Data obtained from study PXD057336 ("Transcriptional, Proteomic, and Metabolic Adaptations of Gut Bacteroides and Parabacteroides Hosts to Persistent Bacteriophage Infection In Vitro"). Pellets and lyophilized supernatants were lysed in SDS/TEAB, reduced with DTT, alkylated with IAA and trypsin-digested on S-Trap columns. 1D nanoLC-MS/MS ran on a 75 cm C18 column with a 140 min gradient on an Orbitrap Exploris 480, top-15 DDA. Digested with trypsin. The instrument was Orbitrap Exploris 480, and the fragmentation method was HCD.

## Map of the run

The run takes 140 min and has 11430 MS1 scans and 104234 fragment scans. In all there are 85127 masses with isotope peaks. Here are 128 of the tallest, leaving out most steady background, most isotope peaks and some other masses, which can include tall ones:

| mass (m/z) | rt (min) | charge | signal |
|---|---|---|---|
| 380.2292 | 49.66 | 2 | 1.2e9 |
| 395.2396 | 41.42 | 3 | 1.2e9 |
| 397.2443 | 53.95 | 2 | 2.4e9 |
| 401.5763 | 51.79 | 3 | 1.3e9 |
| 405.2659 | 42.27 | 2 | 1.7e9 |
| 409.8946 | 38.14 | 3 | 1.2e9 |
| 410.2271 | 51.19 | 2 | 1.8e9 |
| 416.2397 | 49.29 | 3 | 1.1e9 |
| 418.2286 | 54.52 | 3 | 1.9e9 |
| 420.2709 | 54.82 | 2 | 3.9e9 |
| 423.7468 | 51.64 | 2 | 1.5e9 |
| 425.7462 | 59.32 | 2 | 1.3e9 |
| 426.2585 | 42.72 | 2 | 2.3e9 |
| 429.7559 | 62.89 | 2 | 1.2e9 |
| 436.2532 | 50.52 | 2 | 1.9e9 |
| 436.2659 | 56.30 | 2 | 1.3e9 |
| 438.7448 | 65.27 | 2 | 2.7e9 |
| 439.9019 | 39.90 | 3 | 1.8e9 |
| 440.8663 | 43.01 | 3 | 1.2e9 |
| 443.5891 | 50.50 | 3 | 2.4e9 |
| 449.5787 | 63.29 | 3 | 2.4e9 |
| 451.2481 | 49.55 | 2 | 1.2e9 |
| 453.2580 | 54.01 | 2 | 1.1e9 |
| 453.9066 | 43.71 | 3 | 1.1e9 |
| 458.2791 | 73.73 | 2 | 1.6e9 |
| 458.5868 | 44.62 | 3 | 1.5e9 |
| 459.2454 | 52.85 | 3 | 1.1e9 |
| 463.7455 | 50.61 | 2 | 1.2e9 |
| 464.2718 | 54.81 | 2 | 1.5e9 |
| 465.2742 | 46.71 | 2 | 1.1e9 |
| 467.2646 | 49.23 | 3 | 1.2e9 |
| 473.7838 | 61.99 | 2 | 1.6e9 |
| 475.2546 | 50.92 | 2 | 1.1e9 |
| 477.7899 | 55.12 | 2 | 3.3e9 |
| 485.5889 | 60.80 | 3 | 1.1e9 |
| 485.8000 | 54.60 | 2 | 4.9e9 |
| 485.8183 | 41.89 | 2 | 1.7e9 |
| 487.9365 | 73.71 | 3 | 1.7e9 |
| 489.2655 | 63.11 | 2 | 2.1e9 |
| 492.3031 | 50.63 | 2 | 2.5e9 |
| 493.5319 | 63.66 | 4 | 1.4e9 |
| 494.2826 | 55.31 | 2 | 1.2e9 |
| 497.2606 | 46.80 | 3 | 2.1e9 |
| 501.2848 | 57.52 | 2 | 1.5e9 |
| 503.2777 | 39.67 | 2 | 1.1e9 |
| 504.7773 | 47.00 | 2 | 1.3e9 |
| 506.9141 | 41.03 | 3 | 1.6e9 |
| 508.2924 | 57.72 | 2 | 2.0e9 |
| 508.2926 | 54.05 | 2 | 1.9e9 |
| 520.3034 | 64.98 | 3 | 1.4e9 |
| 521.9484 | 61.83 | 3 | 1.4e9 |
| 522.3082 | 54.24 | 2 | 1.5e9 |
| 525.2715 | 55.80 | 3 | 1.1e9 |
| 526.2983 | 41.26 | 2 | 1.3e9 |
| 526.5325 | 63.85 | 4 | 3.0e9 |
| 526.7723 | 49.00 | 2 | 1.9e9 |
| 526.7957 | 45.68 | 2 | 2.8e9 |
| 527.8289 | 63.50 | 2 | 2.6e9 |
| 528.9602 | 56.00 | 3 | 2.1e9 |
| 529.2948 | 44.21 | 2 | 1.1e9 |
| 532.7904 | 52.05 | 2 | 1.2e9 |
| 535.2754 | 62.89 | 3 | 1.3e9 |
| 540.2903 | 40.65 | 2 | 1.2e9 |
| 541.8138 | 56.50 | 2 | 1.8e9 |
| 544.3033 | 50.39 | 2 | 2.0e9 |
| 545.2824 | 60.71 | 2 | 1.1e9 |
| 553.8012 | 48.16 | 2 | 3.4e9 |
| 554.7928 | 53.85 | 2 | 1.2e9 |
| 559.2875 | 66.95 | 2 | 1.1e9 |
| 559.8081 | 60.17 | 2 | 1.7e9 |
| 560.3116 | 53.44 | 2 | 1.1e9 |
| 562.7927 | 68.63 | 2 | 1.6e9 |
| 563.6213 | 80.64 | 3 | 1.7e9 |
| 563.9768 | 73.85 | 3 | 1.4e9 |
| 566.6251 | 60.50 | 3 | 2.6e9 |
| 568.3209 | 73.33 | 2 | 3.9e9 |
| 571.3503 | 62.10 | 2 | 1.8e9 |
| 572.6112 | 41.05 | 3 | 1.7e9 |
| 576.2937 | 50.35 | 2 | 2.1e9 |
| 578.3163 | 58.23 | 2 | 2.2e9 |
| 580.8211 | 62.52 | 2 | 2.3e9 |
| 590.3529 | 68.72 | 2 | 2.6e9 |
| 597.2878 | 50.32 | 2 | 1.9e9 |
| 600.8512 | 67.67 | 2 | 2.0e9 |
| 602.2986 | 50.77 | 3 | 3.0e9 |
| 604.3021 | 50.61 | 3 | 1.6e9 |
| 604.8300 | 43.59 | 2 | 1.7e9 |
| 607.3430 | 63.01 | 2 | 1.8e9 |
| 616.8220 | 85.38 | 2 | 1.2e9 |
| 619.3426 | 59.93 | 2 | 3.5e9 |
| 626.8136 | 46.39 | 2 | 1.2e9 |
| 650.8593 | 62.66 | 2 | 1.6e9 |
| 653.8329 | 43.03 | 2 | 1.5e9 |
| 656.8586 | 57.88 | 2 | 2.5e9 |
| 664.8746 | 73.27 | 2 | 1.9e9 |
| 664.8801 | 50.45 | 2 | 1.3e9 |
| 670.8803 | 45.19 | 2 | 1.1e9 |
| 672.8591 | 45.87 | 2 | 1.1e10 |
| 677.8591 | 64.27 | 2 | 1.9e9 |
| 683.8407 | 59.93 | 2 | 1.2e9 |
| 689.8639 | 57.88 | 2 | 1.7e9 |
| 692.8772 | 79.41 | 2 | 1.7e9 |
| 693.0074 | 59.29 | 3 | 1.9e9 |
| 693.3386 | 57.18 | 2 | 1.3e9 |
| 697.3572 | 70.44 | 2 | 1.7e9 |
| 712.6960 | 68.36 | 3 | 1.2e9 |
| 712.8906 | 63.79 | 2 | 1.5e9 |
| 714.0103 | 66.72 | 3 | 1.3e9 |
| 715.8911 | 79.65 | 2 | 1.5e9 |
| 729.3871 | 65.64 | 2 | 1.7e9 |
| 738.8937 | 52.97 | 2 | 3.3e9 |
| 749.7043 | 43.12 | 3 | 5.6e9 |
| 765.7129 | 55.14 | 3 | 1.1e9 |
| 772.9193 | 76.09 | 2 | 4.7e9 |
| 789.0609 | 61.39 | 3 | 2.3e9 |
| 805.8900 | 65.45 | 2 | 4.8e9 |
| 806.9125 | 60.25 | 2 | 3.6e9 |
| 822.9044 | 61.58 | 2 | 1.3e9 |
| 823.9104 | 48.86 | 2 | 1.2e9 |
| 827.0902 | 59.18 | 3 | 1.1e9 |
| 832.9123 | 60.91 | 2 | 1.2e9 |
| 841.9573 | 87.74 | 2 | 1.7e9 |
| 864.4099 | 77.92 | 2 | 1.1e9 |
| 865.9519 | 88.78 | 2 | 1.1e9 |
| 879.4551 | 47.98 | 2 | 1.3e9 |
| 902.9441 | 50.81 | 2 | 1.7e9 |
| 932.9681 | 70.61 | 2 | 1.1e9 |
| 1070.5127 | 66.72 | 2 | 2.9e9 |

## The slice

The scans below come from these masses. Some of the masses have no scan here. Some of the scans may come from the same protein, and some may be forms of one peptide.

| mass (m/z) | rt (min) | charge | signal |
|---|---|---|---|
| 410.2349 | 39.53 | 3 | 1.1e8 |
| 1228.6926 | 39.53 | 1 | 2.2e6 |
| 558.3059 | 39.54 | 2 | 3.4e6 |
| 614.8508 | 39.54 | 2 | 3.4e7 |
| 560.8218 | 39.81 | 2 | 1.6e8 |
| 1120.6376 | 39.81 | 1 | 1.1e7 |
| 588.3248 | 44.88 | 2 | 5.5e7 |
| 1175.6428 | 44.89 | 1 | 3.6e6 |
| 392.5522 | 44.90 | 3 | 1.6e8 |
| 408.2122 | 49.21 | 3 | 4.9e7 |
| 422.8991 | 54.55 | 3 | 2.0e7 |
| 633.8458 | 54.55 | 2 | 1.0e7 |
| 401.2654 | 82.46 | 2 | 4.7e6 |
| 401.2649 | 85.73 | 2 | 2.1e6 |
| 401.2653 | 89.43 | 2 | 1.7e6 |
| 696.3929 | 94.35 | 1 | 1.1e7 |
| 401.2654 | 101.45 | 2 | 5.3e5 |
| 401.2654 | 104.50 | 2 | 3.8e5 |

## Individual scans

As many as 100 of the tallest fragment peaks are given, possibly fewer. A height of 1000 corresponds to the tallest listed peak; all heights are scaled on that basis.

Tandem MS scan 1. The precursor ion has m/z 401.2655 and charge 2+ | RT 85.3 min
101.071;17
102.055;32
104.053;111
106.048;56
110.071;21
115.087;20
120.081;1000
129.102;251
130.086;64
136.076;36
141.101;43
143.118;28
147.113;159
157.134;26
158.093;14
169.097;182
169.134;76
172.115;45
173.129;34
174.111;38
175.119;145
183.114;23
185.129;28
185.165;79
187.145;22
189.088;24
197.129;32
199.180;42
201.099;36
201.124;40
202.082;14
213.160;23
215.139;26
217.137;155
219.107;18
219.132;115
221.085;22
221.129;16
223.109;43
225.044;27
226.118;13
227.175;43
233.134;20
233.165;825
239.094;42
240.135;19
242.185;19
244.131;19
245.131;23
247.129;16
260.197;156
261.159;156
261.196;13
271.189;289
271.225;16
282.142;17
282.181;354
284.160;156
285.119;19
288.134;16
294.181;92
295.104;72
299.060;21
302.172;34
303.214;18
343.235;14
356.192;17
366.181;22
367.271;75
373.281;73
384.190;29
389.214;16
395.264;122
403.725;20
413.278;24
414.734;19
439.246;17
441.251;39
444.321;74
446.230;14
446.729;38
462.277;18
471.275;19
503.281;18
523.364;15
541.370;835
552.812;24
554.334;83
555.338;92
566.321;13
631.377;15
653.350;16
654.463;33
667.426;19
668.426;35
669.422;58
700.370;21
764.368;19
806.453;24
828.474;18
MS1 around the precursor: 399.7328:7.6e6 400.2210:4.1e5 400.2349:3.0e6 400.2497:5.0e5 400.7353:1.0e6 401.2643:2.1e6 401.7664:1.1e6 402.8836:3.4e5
What each peak is: 120.08 is Imm-F | 129.10 is y1-18 | 130.09 is y1-17 | 141.10 is int. PA-28 | 147.11 is y1 | 157.13 is int. AI-28 | 169.10 is int. PA | 185.13 is int. AI | 199.18 is int. IL-28 | 227.18 is int. IL | 233.17 is a2 | 242.19 is y2-18 | 260.20 is y2 | 261.16 is b2 | 271.19 is y5^2 | 282.18 is int. LPA | 373.28 is y3 | 395.26 is int. LPAI | 444.32 is y4 | 541.37 is y5
Interpretation: FLPAILK
Probability: 95%

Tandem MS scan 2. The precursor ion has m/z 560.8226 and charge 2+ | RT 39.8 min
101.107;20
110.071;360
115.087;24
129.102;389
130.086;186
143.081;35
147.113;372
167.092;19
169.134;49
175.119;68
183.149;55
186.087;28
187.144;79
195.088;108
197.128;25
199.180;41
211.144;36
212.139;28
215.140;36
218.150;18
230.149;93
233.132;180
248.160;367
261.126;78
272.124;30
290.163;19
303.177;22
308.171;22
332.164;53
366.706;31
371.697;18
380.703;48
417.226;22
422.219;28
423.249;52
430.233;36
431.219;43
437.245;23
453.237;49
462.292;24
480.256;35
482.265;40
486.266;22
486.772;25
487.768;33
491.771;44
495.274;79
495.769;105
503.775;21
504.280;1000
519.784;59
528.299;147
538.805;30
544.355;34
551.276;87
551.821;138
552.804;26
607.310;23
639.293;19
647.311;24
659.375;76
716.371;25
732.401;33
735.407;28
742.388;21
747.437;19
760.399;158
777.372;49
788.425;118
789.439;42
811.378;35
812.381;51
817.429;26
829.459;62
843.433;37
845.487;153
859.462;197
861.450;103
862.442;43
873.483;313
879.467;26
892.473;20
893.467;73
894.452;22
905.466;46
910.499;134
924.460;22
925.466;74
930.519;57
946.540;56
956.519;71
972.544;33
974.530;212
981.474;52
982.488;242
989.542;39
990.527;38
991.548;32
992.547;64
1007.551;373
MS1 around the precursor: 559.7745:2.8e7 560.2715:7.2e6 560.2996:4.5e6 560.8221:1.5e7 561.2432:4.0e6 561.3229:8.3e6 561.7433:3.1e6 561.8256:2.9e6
What each peak is: 101.11 is Imm-K | 129.10 is y1-18 | 130.09 is y1-17 | 147.11 is y1 | 183.15 is a2 | 187.14 is int. TI-28 | 197.13 is int. TI-18 | 211.14 is b2 | 215.14 is int. TI | 230.15 is y2-18 | 248.16 is y2 | 371.70 is b6-18^2 | 380.70 is b6^2 | 417.23 is int. PYR | 437.25 is b7^2 | 462.29 is y4 | 487.77 is b8^2 | 495.27 is y8-18^2 | 495.77 is y8-17^2 | 504.28 is y8^2 | 551.82 is precursor-18^2 | 647.31 is int. PYRET | 732.40 is a6 | 742.39 is b6-18 | 747.44 is y6 | 760.40 is b6 | 845.49 is a7 | 873.48 is b7 | 893.47 is y7-17 | 910.50 is y7 | 946.54 is a8 | 956.52 is b8-18 | 974.53 is b8 | 989.54 is y8-18 | 990.53 is y8-17 | 1007.55 is y8
Interpretation: IPYRETITK
Probability: 99%
Another precursor seems to contribute: M[Oxidation]LAEDLKQR, charge 2, m/z 560.29; its peaks: 175.12 is y1 | 261.13 is b2 | 303.18 is y2 | 332.16 is b3 | 544.36 is y4 | 788.43 is y6 | 859.46 is y7 | 972.54 is y8

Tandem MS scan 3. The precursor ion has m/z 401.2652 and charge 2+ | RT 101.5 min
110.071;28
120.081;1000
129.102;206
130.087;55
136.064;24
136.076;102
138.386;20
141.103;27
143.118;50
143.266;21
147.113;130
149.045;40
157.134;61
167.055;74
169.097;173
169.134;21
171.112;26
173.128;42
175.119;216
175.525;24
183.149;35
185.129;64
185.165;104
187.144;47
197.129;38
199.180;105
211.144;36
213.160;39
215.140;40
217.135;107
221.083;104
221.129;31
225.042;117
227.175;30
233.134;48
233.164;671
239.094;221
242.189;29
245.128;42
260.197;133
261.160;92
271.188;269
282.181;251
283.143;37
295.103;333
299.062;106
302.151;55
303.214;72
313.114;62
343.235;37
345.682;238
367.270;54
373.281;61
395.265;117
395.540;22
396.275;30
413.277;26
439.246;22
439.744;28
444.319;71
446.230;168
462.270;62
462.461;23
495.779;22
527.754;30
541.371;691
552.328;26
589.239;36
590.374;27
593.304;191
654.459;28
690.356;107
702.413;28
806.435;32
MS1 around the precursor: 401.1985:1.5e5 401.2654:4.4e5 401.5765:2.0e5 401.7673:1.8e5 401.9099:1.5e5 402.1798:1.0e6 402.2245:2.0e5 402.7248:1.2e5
Same precursor as scan 1, but 16 min later. The peaks in common include scan 1's b2, y1, y2, y3, y4, y5 and y5^2.
What each peak is: 120.08 is Imm-F | 129.10 is y1-18 | 130.09 is y1-17 | 141.10 is int. PA-28 | 147.11 is y1 | 157.13 is int. AI-28 | 169.10 is int. PA | 183.15 is int. LP-28 | 185.13 is int. AI | 199.18 is int. IL-28 | 211.14 is int. LP | 227.18 is int. IL | 233.16 is a2 | 242.19 is y2-18 | 260.20 is y2 | 261.16 is b2 | 271.19 is y5^2 | 282.18 is int. LPA | 373.28 is y3 | 395.27 is int. LPAI | 444.32 is y4 | 541.37 is y5 | 654.46 is y6
Interpretation: FLPAILK
Probability: 95%

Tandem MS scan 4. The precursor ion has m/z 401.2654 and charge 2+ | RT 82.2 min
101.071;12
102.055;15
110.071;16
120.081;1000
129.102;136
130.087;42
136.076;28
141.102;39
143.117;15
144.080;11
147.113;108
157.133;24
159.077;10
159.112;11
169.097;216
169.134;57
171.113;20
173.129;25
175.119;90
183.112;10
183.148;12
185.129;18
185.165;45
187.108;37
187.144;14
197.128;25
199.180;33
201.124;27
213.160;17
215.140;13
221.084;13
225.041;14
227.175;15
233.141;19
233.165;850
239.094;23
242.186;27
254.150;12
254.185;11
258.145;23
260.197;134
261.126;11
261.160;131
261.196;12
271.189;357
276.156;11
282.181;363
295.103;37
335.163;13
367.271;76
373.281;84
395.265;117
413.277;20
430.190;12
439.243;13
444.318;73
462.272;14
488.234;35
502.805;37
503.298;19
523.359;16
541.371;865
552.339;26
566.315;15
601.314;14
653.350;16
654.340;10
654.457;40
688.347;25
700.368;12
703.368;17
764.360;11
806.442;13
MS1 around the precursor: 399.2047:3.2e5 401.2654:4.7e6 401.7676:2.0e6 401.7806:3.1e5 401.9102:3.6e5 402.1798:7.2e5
The same precursor as scan 1, but 3 min earlier. Shared peaks include that scan's b2, y1, y2, y3, y4, y5 and y5^2.
What each peak is: 120.08 is Imm-F | 129.10 is y1-18 | 130.09 is y1-17 | 141.10 is int. PA-28 | 147.11 is y1 | 157.13 is int. AI-28 | 169.10 is int. PA | 185.13 is int. AI | 199.18 is int. IL-28 | 227.18 is int. IL | 233.17 is a2 | 242.19 is y2-18 | 260.20 is y2 | 261.16 is b2 | 271.19 is y5^2 | 282.18 is int. LPA | 373.28 is y3 | 395.27 is int. LPAI | 444.32 is y4 | 541.37 is y5 | 654.46 is y6
Interpretation: FLPAILK
Probability: 95%

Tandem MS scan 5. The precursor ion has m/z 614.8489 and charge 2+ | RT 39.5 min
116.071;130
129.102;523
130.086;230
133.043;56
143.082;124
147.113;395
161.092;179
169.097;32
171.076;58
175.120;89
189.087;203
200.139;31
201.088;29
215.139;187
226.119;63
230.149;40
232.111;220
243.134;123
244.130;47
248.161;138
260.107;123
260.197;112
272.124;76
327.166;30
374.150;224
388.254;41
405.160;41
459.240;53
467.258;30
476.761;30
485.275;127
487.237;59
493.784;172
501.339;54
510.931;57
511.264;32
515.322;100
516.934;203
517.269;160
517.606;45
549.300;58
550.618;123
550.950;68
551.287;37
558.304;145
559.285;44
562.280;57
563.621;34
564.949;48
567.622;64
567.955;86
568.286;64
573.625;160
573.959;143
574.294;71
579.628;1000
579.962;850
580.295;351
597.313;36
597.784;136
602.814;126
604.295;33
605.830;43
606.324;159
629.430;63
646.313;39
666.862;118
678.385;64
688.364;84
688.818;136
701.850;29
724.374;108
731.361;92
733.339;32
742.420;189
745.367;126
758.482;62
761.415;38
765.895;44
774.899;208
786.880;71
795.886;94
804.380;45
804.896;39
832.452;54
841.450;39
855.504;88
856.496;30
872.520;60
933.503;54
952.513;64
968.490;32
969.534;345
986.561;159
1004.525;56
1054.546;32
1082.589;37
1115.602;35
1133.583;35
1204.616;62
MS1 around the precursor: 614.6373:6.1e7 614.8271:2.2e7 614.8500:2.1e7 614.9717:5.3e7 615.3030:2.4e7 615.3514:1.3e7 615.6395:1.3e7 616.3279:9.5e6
What each peak is: 129.10 is y1-18 | 130.09 is y1-17 | 147.11 is y1 | 215.14 is a2 | 243.13 is b2 | 260.20 is y2 | 388.25 is y3 | 485.28 is y8-17^2 | 493.78 is y8^2 | 501.34 is y4 | 549.30 is y9-18^2 | 558.30 is y9^2 | 629.43 is y5 | 758.48 is y6 | 872.52 is y7 | 969.53 is y8-17 | 986.56 is y8 | 1082.59 is b9 | 1115.60 is y9
Interpretation: LENNEKLQIK
Probability: 99%

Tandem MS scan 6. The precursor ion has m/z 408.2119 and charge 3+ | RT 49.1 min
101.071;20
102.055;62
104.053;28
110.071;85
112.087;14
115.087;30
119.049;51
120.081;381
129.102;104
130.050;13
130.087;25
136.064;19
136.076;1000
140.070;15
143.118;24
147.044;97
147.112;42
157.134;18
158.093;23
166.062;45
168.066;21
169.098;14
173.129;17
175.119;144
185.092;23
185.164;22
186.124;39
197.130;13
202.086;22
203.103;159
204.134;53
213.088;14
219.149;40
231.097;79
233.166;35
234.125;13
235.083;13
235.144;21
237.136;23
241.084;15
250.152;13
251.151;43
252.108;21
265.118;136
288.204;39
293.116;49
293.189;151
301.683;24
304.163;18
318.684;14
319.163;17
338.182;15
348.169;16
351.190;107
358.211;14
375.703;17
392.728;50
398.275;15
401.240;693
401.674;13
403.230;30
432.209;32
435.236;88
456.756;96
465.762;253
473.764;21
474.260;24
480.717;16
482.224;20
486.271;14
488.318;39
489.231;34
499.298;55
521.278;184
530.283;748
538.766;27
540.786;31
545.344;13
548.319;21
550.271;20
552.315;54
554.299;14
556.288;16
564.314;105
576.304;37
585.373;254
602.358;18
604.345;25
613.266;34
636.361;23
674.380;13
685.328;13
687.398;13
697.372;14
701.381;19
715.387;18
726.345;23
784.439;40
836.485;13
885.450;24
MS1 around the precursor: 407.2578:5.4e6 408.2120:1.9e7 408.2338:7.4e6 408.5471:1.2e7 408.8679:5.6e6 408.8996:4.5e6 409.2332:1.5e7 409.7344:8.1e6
What each peak is: 102.06 is Imm-E | 112.09 is Imm-R-17 | 136.08 is Imm-Y | 158.09 is y1-17 | 175.12 is y1 | 265.12 is a2 | 293.12 is b2 | 338.18 is y2 | 392.73 is y6-17^2 | 401.24 is y6^2 | 435.24 is y3 | 456.76 is y7-18^2 | 465.76 is y7^2 | 521.28 is y8-18^2 | 530.28 is y8^2 | 548.32 is y4 | 687.40 is y5-17 | 784.44 is y6-17 | 885.45 is b7
Interpretation: YEEPRIPYR
Probability: 99%
Another precursor seems to contribute: FVNHLMYDGK, charge 3, m/z 408.53; its peaks: 147.11 is y1 | 204.13 is y2 | 319.16 is y3 | 482.22 is y4 | 613.27 is y5 | 726.35 is y6

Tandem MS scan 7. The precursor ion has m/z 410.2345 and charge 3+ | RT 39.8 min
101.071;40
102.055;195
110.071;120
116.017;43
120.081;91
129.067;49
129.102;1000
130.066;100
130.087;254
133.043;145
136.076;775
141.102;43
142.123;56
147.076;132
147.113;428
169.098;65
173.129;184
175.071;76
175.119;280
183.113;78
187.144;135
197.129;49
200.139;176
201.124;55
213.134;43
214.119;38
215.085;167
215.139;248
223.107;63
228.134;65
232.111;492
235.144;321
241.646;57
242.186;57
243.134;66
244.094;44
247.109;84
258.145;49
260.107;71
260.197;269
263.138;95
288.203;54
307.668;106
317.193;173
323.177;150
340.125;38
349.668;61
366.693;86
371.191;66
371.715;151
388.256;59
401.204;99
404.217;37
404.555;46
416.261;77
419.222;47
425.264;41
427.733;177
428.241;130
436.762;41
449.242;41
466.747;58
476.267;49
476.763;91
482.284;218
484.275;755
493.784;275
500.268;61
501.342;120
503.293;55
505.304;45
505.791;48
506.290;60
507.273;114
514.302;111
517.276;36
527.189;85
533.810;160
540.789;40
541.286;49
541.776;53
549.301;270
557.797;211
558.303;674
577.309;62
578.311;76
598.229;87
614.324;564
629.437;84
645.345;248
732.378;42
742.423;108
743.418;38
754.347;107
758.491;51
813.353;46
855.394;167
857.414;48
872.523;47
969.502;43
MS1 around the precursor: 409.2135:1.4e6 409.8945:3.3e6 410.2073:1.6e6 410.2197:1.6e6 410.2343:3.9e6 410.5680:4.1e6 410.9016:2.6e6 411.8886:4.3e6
Same neutral mass as scan 5, in a different charge state and at about the same time. Shared peaks include scan 5's y1, y2, y3, y4, y5, y7, y8^2 and y9^2.
What each peak is: 101.07 is Imm-Q | 102.06 is Imm-E | 129.10 is y1-18 | 130.09 is y1-17 | 147.11 is y1 | 215.14 is a2 | 242.19 is y2-18 | 243.13 is b2 | 260.20 is y2 | 388.26 is y3 | 404.56 is precursor-17^3 | 436.76 is y7^2 | 493.78 is y8^2 | 501.34 is y4 | 549.30 is y9-18^2 | 558.30 is y9^2 | 629.44 is y5 | 872.52 is y7 | 969.50 is b8
Interpretation: LENNEKLQIK
Probability: 99%

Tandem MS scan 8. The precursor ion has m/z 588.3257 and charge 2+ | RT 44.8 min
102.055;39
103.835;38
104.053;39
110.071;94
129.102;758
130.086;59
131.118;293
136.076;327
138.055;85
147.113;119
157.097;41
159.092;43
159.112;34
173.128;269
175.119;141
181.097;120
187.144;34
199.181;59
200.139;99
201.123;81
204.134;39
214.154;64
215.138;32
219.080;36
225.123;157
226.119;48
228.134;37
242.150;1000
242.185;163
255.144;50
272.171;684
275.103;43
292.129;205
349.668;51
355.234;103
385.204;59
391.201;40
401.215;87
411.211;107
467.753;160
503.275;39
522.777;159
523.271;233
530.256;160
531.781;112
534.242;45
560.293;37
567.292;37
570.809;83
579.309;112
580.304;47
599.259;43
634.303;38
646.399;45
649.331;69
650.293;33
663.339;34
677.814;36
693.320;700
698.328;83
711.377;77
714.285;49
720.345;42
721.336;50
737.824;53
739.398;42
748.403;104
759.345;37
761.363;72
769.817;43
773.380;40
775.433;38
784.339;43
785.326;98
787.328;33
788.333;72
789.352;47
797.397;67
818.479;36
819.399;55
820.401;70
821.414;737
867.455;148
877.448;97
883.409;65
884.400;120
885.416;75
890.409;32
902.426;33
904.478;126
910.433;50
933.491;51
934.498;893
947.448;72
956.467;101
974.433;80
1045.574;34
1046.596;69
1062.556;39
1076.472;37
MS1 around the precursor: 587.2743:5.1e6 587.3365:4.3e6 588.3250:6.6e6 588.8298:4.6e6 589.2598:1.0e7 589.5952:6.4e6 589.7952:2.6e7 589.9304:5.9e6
What each peak is: 102.06 is Imm-E | 136.08 is Imm-Y | 175.12 is y1 | 214.15 is a2 | 225.12 is b2-17 | 242.15 is b2 | 242.19 is int. IK | 255.14 is y2-17 | 272.17 is y2 | 355.23 is b3 | 401.22 is y3 | 411.21 is y6^2 | 467.75 is y7^2 | 522.78 is y8-18^2 | 523.27 is y8-17^2 | 530.26 is y4 | 531.78 is y8^2 | 693.32 is y5 | 775.43 is b6 | 821.41 is y6 | 904.48 is b7 | 934.50 is y7 | 1062.56 is y8
Interpretation: LQIKYEEPR
Probability: 99%

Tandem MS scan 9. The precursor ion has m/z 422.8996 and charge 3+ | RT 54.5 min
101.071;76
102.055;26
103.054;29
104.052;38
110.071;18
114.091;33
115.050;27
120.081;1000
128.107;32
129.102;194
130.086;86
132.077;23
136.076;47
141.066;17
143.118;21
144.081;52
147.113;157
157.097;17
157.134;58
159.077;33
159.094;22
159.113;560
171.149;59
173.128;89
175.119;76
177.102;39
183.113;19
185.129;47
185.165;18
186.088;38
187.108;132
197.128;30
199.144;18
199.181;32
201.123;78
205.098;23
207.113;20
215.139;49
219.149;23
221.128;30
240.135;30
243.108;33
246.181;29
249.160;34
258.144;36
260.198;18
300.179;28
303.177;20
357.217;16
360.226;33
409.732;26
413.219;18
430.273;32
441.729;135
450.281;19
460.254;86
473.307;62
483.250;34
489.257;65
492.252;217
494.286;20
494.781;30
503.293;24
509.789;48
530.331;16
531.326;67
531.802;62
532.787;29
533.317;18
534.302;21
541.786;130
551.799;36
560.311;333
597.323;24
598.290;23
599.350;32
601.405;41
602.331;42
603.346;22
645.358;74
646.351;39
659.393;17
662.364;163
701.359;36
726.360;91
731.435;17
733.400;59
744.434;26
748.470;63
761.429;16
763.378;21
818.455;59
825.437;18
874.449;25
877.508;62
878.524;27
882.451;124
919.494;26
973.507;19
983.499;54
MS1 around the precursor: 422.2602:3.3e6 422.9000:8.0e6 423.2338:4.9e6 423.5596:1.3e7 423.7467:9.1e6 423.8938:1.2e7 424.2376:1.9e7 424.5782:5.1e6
What each peak is: 101.07 is Imm-Q | 102.06 is Imm-E | 120.08 is Imm-F | 129.10 is y1-18 | 130.09 is y1-17 | 147.11 is y1 | 177.10 is a2 | 205.10 is b2 | 243.11 is int. GGQ | 246.18 is y2 | 360.23 is y3 | 473.31 is y4 | 494.29 is y8-18^2 | 494.78 is y8-17^2 | 503.29 is y8^2 | 531.80 is y9^2 | 551.80 is y10-17^2 | 560.31 is y10^2 | 601.41 is y5 | 748.47 is y6 | 877.51 is y7
Interpretation: FGGQEFKINVK
Probability: 99%
Another precursor seems to contribute: SVVTGVEM[Oxidation]FRK, charge 3, m/z 423.56; its peaks: 187.11 is b2 | 450.28 is y3 | 726.36 is y5 | 882.45 is y7 | 983.50 is y8

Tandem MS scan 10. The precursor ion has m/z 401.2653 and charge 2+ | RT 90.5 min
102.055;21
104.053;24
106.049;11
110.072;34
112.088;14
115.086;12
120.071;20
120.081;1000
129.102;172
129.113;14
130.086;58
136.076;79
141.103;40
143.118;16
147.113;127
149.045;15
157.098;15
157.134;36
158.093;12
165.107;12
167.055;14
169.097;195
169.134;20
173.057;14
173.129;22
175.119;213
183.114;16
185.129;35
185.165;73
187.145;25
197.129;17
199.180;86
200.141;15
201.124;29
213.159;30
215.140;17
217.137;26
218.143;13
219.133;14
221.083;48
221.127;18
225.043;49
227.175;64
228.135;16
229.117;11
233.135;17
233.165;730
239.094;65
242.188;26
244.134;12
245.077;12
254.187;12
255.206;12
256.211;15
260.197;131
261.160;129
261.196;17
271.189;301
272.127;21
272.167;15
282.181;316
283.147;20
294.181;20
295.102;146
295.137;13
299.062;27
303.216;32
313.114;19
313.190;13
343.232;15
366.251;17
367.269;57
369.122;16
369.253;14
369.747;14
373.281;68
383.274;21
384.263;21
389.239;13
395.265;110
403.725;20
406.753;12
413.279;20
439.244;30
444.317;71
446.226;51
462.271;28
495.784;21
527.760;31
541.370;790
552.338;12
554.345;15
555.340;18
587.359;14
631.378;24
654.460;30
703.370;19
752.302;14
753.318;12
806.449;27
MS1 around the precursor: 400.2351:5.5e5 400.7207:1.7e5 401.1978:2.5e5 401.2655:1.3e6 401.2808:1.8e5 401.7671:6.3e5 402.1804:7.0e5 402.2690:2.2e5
Same precursor as scan 4, but 8 min later. The peaks in common include scan 4's b2, y1, y2, y3, y4, y5, y5^2 and y6.
What each peak is: 120.08 is Imm-F | 129.10 is y1-18 | 130.09 is y1-17 | 141.10 is int. PA-28 | 147.11 is y1 | 157.13 is int. AI-28 | 169.10 is int. PA | 185.13 is int. AI | 199.18 is int. IL-28 | 227.18 is int. IL | 233.17 is a2 | 242.19 is y2-18 | 260.20 is y2 | 261.16 is b2 | 271.19 is y5^2 | 282.18 is int. LPA | 373.28 is y3 | 395.27 is int. LPAI | 444.32 is y4 | 541.37 is y5 | 654.46 is y6
Interpretation: FLPAILK
Probability: 95%

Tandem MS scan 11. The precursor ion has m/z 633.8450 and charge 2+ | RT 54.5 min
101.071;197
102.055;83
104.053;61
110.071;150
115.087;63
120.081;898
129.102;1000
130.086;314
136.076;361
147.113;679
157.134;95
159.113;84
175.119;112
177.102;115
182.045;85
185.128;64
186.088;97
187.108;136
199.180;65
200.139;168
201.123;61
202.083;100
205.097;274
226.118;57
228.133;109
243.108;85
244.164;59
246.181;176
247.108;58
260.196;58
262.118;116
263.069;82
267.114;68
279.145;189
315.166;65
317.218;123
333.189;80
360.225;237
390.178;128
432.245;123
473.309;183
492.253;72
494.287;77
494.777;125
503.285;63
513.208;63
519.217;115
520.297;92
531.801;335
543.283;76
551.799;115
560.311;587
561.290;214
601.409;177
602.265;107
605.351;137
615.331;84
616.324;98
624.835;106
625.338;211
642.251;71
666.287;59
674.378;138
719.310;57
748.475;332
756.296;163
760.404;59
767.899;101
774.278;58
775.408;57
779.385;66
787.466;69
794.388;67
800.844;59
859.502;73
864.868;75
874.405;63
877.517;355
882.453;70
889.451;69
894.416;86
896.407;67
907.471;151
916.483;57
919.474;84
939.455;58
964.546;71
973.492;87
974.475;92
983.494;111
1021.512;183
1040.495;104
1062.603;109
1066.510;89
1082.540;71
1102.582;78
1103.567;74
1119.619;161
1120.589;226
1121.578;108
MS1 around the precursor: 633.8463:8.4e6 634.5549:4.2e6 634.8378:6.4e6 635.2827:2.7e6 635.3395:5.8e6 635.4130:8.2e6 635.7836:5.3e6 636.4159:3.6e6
Same neutral mass as scan 9, in a different charge state and at about the same time. Recurring here: scan 9's y3, y4, y5, y6, y7, y8^2, y9^2 and y10^2.
What each peak is: 101.07 is Imm-Q | 102.06 is Imm-E | 120.08 is Imm-F | 129.10 is y1-18 | 130.09 is y1-17 | 147.11 is y1 | 177.10 is a2 | 186.09 is int. GQ | 200.14 is int. IN-28 | 205.10 is b2 | 228.13 is int. IN | 243.11 is int. GGQ | 246.18 is y2 | 262.12 is b3 | 360.23 is y3 | 390.18 is b4 | 473.31 is y4 | 494.29 is y8-18^2 | 494.78 is y8-17^2 | 503.29 is y8^2 | 519.22 is b5 | 531.80 is y9^2 | 551.80 is y10-17^2 | 560.31 is y10^2 | 601.41 is y5 | 624.84 is precursor-18^2 | 625.34 is precursor-17^2 | 666.29 is b6 | 748.48 is y6 | 794.39 is b7 | 859.50 is y7-18 | 877.52 is y7 | 889.45 is b8-18 | 907.47 is b8 | 1021.51 is b9 | 1062.60 is y9 | 1102.58 is b10-18 | 1103.57 is b10-17 | 1119.62 is y10 | 1120.59 is b10
Interpretation: FGGQEFKINVK
Probability: 99%

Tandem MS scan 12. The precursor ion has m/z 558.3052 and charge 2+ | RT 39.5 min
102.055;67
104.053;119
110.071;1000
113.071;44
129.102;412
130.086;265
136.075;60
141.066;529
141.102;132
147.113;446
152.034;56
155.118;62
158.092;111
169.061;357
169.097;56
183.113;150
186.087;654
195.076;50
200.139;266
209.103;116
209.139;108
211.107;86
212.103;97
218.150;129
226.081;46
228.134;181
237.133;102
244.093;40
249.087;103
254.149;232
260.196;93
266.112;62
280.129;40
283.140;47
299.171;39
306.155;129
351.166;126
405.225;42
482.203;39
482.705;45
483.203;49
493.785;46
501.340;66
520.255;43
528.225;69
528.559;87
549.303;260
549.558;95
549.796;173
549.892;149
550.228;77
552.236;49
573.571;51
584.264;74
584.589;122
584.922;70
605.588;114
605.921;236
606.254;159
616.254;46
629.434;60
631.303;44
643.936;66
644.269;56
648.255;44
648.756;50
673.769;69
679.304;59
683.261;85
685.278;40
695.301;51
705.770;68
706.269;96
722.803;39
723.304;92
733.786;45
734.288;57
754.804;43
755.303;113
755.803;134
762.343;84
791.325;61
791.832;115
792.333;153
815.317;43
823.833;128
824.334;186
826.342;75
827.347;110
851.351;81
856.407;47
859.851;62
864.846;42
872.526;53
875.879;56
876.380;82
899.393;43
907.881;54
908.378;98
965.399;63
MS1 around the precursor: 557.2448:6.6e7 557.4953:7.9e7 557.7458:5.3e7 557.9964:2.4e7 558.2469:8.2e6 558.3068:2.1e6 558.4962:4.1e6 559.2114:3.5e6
Compared with scan 7, the neutral mass is about 113.09 Da lighter. The two peak together, so the shorter may have broken off the longer in the ion source. Shared peaks include that scan's y1, y2, y4, y5, y7 and y8^2.
What each peak is: 102.06 is a1 | 129.10 is y1-18 | 130.09 is y1-17 | 147.11 is y1 | 226.08 is b2-18 | 244.09 is b2 | 260.20 is y2 | 493.79 is y8^2 | 501.34 is y4 | 549.30 is precursor-18^2 | 549.80 is precursor-17^2 | 629.43 is y5 | 872.53 is y7
Interpretation: ENNEKLQIK
Probability: 85%

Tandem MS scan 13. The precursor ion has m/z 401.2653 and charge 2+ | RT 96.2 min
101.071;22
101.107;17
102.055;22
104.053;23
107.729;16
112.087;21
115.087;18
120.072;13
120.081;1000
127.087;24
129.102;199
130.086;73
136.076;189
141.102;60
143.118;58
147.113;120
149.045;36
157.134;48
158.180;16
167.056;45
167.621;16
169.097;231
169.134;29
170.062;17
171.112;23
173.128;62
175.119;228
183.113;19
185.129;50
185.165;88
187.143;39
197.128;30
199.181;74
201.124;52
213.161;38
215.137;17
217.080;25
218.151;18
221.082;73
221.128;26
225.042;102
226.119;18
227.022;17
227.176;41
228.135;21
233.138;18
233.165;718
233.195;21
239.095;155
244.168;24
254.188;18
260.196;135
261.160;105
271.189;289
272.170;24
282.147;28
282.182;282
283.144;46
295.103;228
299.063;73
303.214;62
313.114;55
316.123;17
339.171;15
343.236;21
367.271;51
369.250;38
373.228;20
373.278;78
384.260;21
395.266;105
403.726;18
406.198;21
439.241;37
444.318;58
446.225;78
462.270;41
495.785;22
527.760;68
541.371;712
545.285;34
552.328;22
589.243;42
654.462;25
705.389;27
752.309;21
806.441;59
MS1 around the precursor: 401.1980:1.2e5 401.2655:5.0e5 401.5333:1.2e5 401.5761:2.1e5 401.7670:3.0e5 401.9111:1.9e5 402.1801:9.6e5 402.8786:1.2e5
The same precursor as scan 10, but 6 min later. The peaks in common include that scan's b2, y1, y2, y3, y4, y5 and y5^2.
What each peak is: 101.11 is Imm-K | 120.08 is Imm-F | 129.10 is y1-18 | 130.09 is y1-17 | 141.10 is int. PA-28 | 147.11 is y1 | 157.13 is int. AI-28 | 169.10 is int. PA | 185.13 is int. AI | 199.18 is int. IL-28 | 227.18 is int. IL | 233.17 is a2 | 260.20 is y2 | 261.16 is b2 | 271.19 is y5^2 | 282.18 is int. LPA | 373.28 is y3 | 395.27 is int. LPAI | 444.32 is y4 | 541.37 is y5
Interpretation: FLPAILK
Probability: 95%

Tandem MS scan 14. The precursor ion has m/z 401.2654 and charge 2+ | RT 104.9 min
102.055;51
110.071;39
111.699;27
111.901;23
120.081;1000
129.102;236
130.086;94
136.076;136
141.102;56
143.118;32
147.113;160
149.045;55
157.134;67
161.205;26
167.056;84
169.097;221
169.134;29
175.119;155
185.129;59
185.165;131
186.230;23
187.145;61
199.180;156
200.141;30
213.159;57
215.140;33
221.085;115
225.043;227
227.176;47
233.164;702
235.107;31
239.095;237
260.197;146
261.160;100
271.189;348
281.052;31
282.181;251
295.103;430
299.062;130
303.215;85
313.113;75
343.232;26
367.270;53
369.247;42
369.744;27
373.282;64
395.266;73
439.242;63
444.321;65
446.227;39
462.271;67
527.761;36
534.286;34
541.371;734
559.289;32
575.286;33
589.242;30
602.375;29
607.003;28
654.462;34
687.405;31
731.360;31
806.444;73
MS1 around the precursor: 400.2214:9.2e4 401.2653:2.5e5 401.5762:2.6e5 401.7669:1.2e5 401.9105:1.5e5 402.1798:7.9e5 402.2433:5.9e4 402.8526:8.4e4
The same precursor as scan 4, but 23 min later. Recurring here: scan 4's b2, y1, y2, y3, y4, y5, y5^2 and y6.
What each peak is: 120.08 is Imm-F | 129.10 is y1-18 | 130.09 is y1-17 | 141.10 is int. PA-28 | 147.11 is y1 | 157.13 is int. AI-28 | 169.10 is int. PA | 185.13 is int. AI | 199.18 is int. IL-28 | 227.18 is int. IL | 233.16 is a2 | 260.20 is y2 | 261.16 is b2 | 271.19 is y5^2 | 282.18 is int. LPA | 373.28 is y3 | 395.27 is int. LPAI | 444.32 is y4 | 541.37 is y5 | 654.46 is y6
Interpretation: FLPAILK
Probability: 95%

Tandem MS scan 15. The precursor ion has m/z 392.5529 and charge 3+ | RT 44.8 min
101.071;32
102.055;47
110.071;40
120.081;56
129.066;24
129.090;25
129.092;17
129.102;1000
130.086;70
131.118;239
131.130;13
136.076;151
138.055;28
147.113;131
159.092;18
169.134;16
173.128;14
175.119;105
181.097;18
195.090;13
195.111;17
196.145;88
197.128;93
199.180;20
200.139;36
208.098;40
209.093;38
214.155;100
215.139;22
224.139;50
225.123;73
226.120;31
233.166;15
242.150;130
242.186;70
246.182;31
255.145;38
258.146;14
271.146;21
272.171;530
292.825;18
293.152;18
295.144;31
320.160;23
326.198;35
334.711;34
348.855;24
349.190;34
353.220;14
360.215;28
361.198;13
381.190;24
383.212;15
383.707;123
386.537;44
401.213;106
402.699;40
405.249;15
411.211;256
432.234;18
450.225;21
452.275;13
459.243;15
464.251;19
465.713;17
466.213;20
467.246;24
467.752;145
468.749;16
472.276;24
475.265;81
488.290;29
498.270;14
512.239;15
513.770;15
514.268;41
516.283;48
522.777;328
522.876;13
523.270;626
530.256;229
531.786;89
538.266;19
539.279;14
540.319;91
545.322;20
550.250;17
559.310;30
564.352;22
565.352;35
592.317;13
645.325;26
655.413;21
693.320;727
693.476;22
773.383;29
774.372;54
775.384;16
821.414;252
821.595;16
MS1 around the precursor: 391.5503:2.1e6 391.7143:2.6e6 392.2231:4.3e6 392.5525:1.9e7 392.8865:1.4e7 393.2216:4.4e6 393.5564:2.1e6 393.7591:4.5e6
The same neutral mass as scan 8, at another charge and at about the same time. Shared peaks include scan 8's y2, y3, y4, y5, y6, y6^2, y7^2 and y8^2.
What each peak is: 101.07 is Imm-Q | 102.06 is Imm-E | 136.08 is Imm-Y | 175.12 is y1 | 214.16 is a2 | 224.14 is b2-18 | 225.12 is b2-17 | 233.17 is b4-18^2 | 242.15 is b2 | 242.19 is int. IK | 255.15 is y2-17 | 272.17 is y2 | 401.21 is y3 | 402.70 is y6-17^2 | 405.25 is int. IKY | 411.21 is y6^2 | 459.24 is y7-17^2 | 467.75 is y7^2 | 522.78 is y8-18^2 | 523.27 is y8-17^2 | 530.26 is y4 | 531.79 is y8^2 | 550.25 is int. KYEE | 693.32 is y5 | 821.41 is y6
Interpretation: LQIKYEEPR
Probability: 99%

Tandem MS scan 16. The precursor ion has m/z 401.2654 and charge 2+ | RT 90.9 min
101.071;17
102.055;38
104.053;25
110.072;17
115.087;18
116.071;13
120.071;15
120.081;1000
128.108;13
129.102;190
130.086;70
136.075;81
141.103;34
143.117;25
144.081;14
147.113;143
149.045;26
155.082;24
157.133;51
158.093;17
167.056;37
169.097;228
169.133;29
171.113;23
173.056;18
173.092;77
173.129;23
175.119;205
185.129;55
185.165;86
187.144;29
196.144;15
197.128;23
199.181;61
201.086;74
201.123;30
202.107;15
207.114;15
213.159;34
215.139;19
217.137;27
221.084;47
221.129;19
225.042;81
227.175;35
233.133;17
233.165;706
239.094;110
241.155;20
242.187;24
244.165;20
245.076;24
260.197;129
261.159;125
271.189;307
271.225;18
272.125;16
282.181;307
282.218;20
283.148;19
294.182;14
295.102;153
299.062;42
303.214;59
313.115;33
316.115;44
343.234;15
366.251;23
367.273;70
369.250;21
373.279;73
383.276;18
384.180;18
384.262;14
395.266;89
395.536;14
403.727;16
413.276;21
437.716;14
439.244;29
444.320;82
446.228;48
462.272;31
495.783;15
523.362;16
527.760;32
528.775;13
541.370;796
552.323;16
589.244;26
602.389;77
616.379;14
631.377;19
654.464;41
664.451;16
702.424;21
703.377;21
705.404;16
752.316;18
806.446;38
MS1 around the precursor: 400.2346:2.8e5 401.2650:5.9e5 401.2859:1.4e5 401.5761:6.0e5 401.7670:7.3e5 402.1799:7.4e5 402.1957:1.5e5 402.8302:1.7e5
Same precursor as scan 4, but 9 min later. Shared peaks include scan 4's b2, y1, y2, y3, y4, y5 and y5^2.
What each peak is: 120.08 is Imm-F | 129.10 is y1-18 | 130.09 is y1-17 | 141.10 is int. PA-28 | 147.11 is y1 | 157.13 is int. AI-28 | 169.10 is int. PA | 185.13 is int. AI | 199.18 is int. IL-28 | 227.18 is int. IL | 233.17 is a2 | 242.19 is y2-18 | 260.20 is y2 | 261.16 is b2 | 271.19 is y5^2 | 282.18 is int. LPA | 373.28 is y3 | 395.27 is int. LPAI | 444.32 is y4 | 541.37 is y5
Interpretation: FLPAILK
Probability: 95%

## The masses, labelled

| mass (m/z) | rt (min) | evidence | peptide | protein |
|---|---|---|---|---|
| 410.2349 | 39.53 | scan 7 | LENNEKLQIK | Elongation factor G (A0A3E4KYX4) |
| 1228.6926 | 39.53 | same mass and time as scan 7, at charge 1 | LENNEKLQIK | Elongation factor G (A0A3E4KYX4) |
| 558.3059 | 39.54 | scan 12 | ENNEKLQIK | Elongation factor G (A0A3E4KYX4) |
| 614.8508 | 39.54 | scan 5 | LENNEKLQIK | Elongation factor G (A0A3E4KYX4) |
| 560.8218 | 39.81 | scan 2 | IPYRETITK | Elongation factor G (A0A3E4KYX4) |
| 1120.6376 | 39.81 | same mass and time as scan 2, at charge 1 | IPYRETITK | Elongation factor G (A0A3E4KYX4) |
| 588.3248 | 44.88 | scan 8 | LQIKYEEPR | Elongation factor G (A0A3E4KYX4) |
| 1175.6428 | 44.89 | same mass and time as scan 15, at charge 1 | LQIKYEEPR | Elongation factor G (A0A3E4KYX4) |
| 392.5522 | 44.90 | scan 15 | LQIKYEEPR | Elongation factor G (A0A3E4KYX4) |
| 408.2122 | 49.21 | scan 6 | YEEPRIPYR | Elongation factor G (A0A3E4KYX4) |
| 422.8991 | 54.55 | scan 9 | FGGQEFKINVK | Elongation factor G (A0A3E4KYX4) |
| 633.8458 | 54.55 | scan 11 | FGGQEFKINVK | Elongation factor G (A0A3E4KYX4) |
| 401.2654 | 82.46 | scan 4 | FLPAILK | Elongation factor G (A0A3E4KYX4) |
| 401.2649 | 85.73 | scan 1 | FLPAILK | Elongation factor G (A0A3E4KYX4) |
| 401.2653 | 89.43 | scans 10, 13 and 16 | FLPAILK | Elongation factor G (A0A3E4KYX4) |
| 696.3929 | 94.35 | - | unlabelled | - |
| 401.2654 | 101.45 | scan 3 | FLPAILK | Elongation factor G (A0A3E4KYX4) |
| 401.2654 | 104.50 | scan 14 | FLPAILK | Elongation factor G (A0A3E4KYX4) |

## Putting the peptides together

- Scans 1, 2, 3, 4, 5, 6, 7, 8, 9, 10, 11, 12, 13, 14, 15 and 16: 7 peptides of Elongation factor G (DWX27_15790, A0A3E4KYX4, Bacteroides intestinalis). These scans cover residues 457-480, 520-530 and 558-564 of its 718 residues.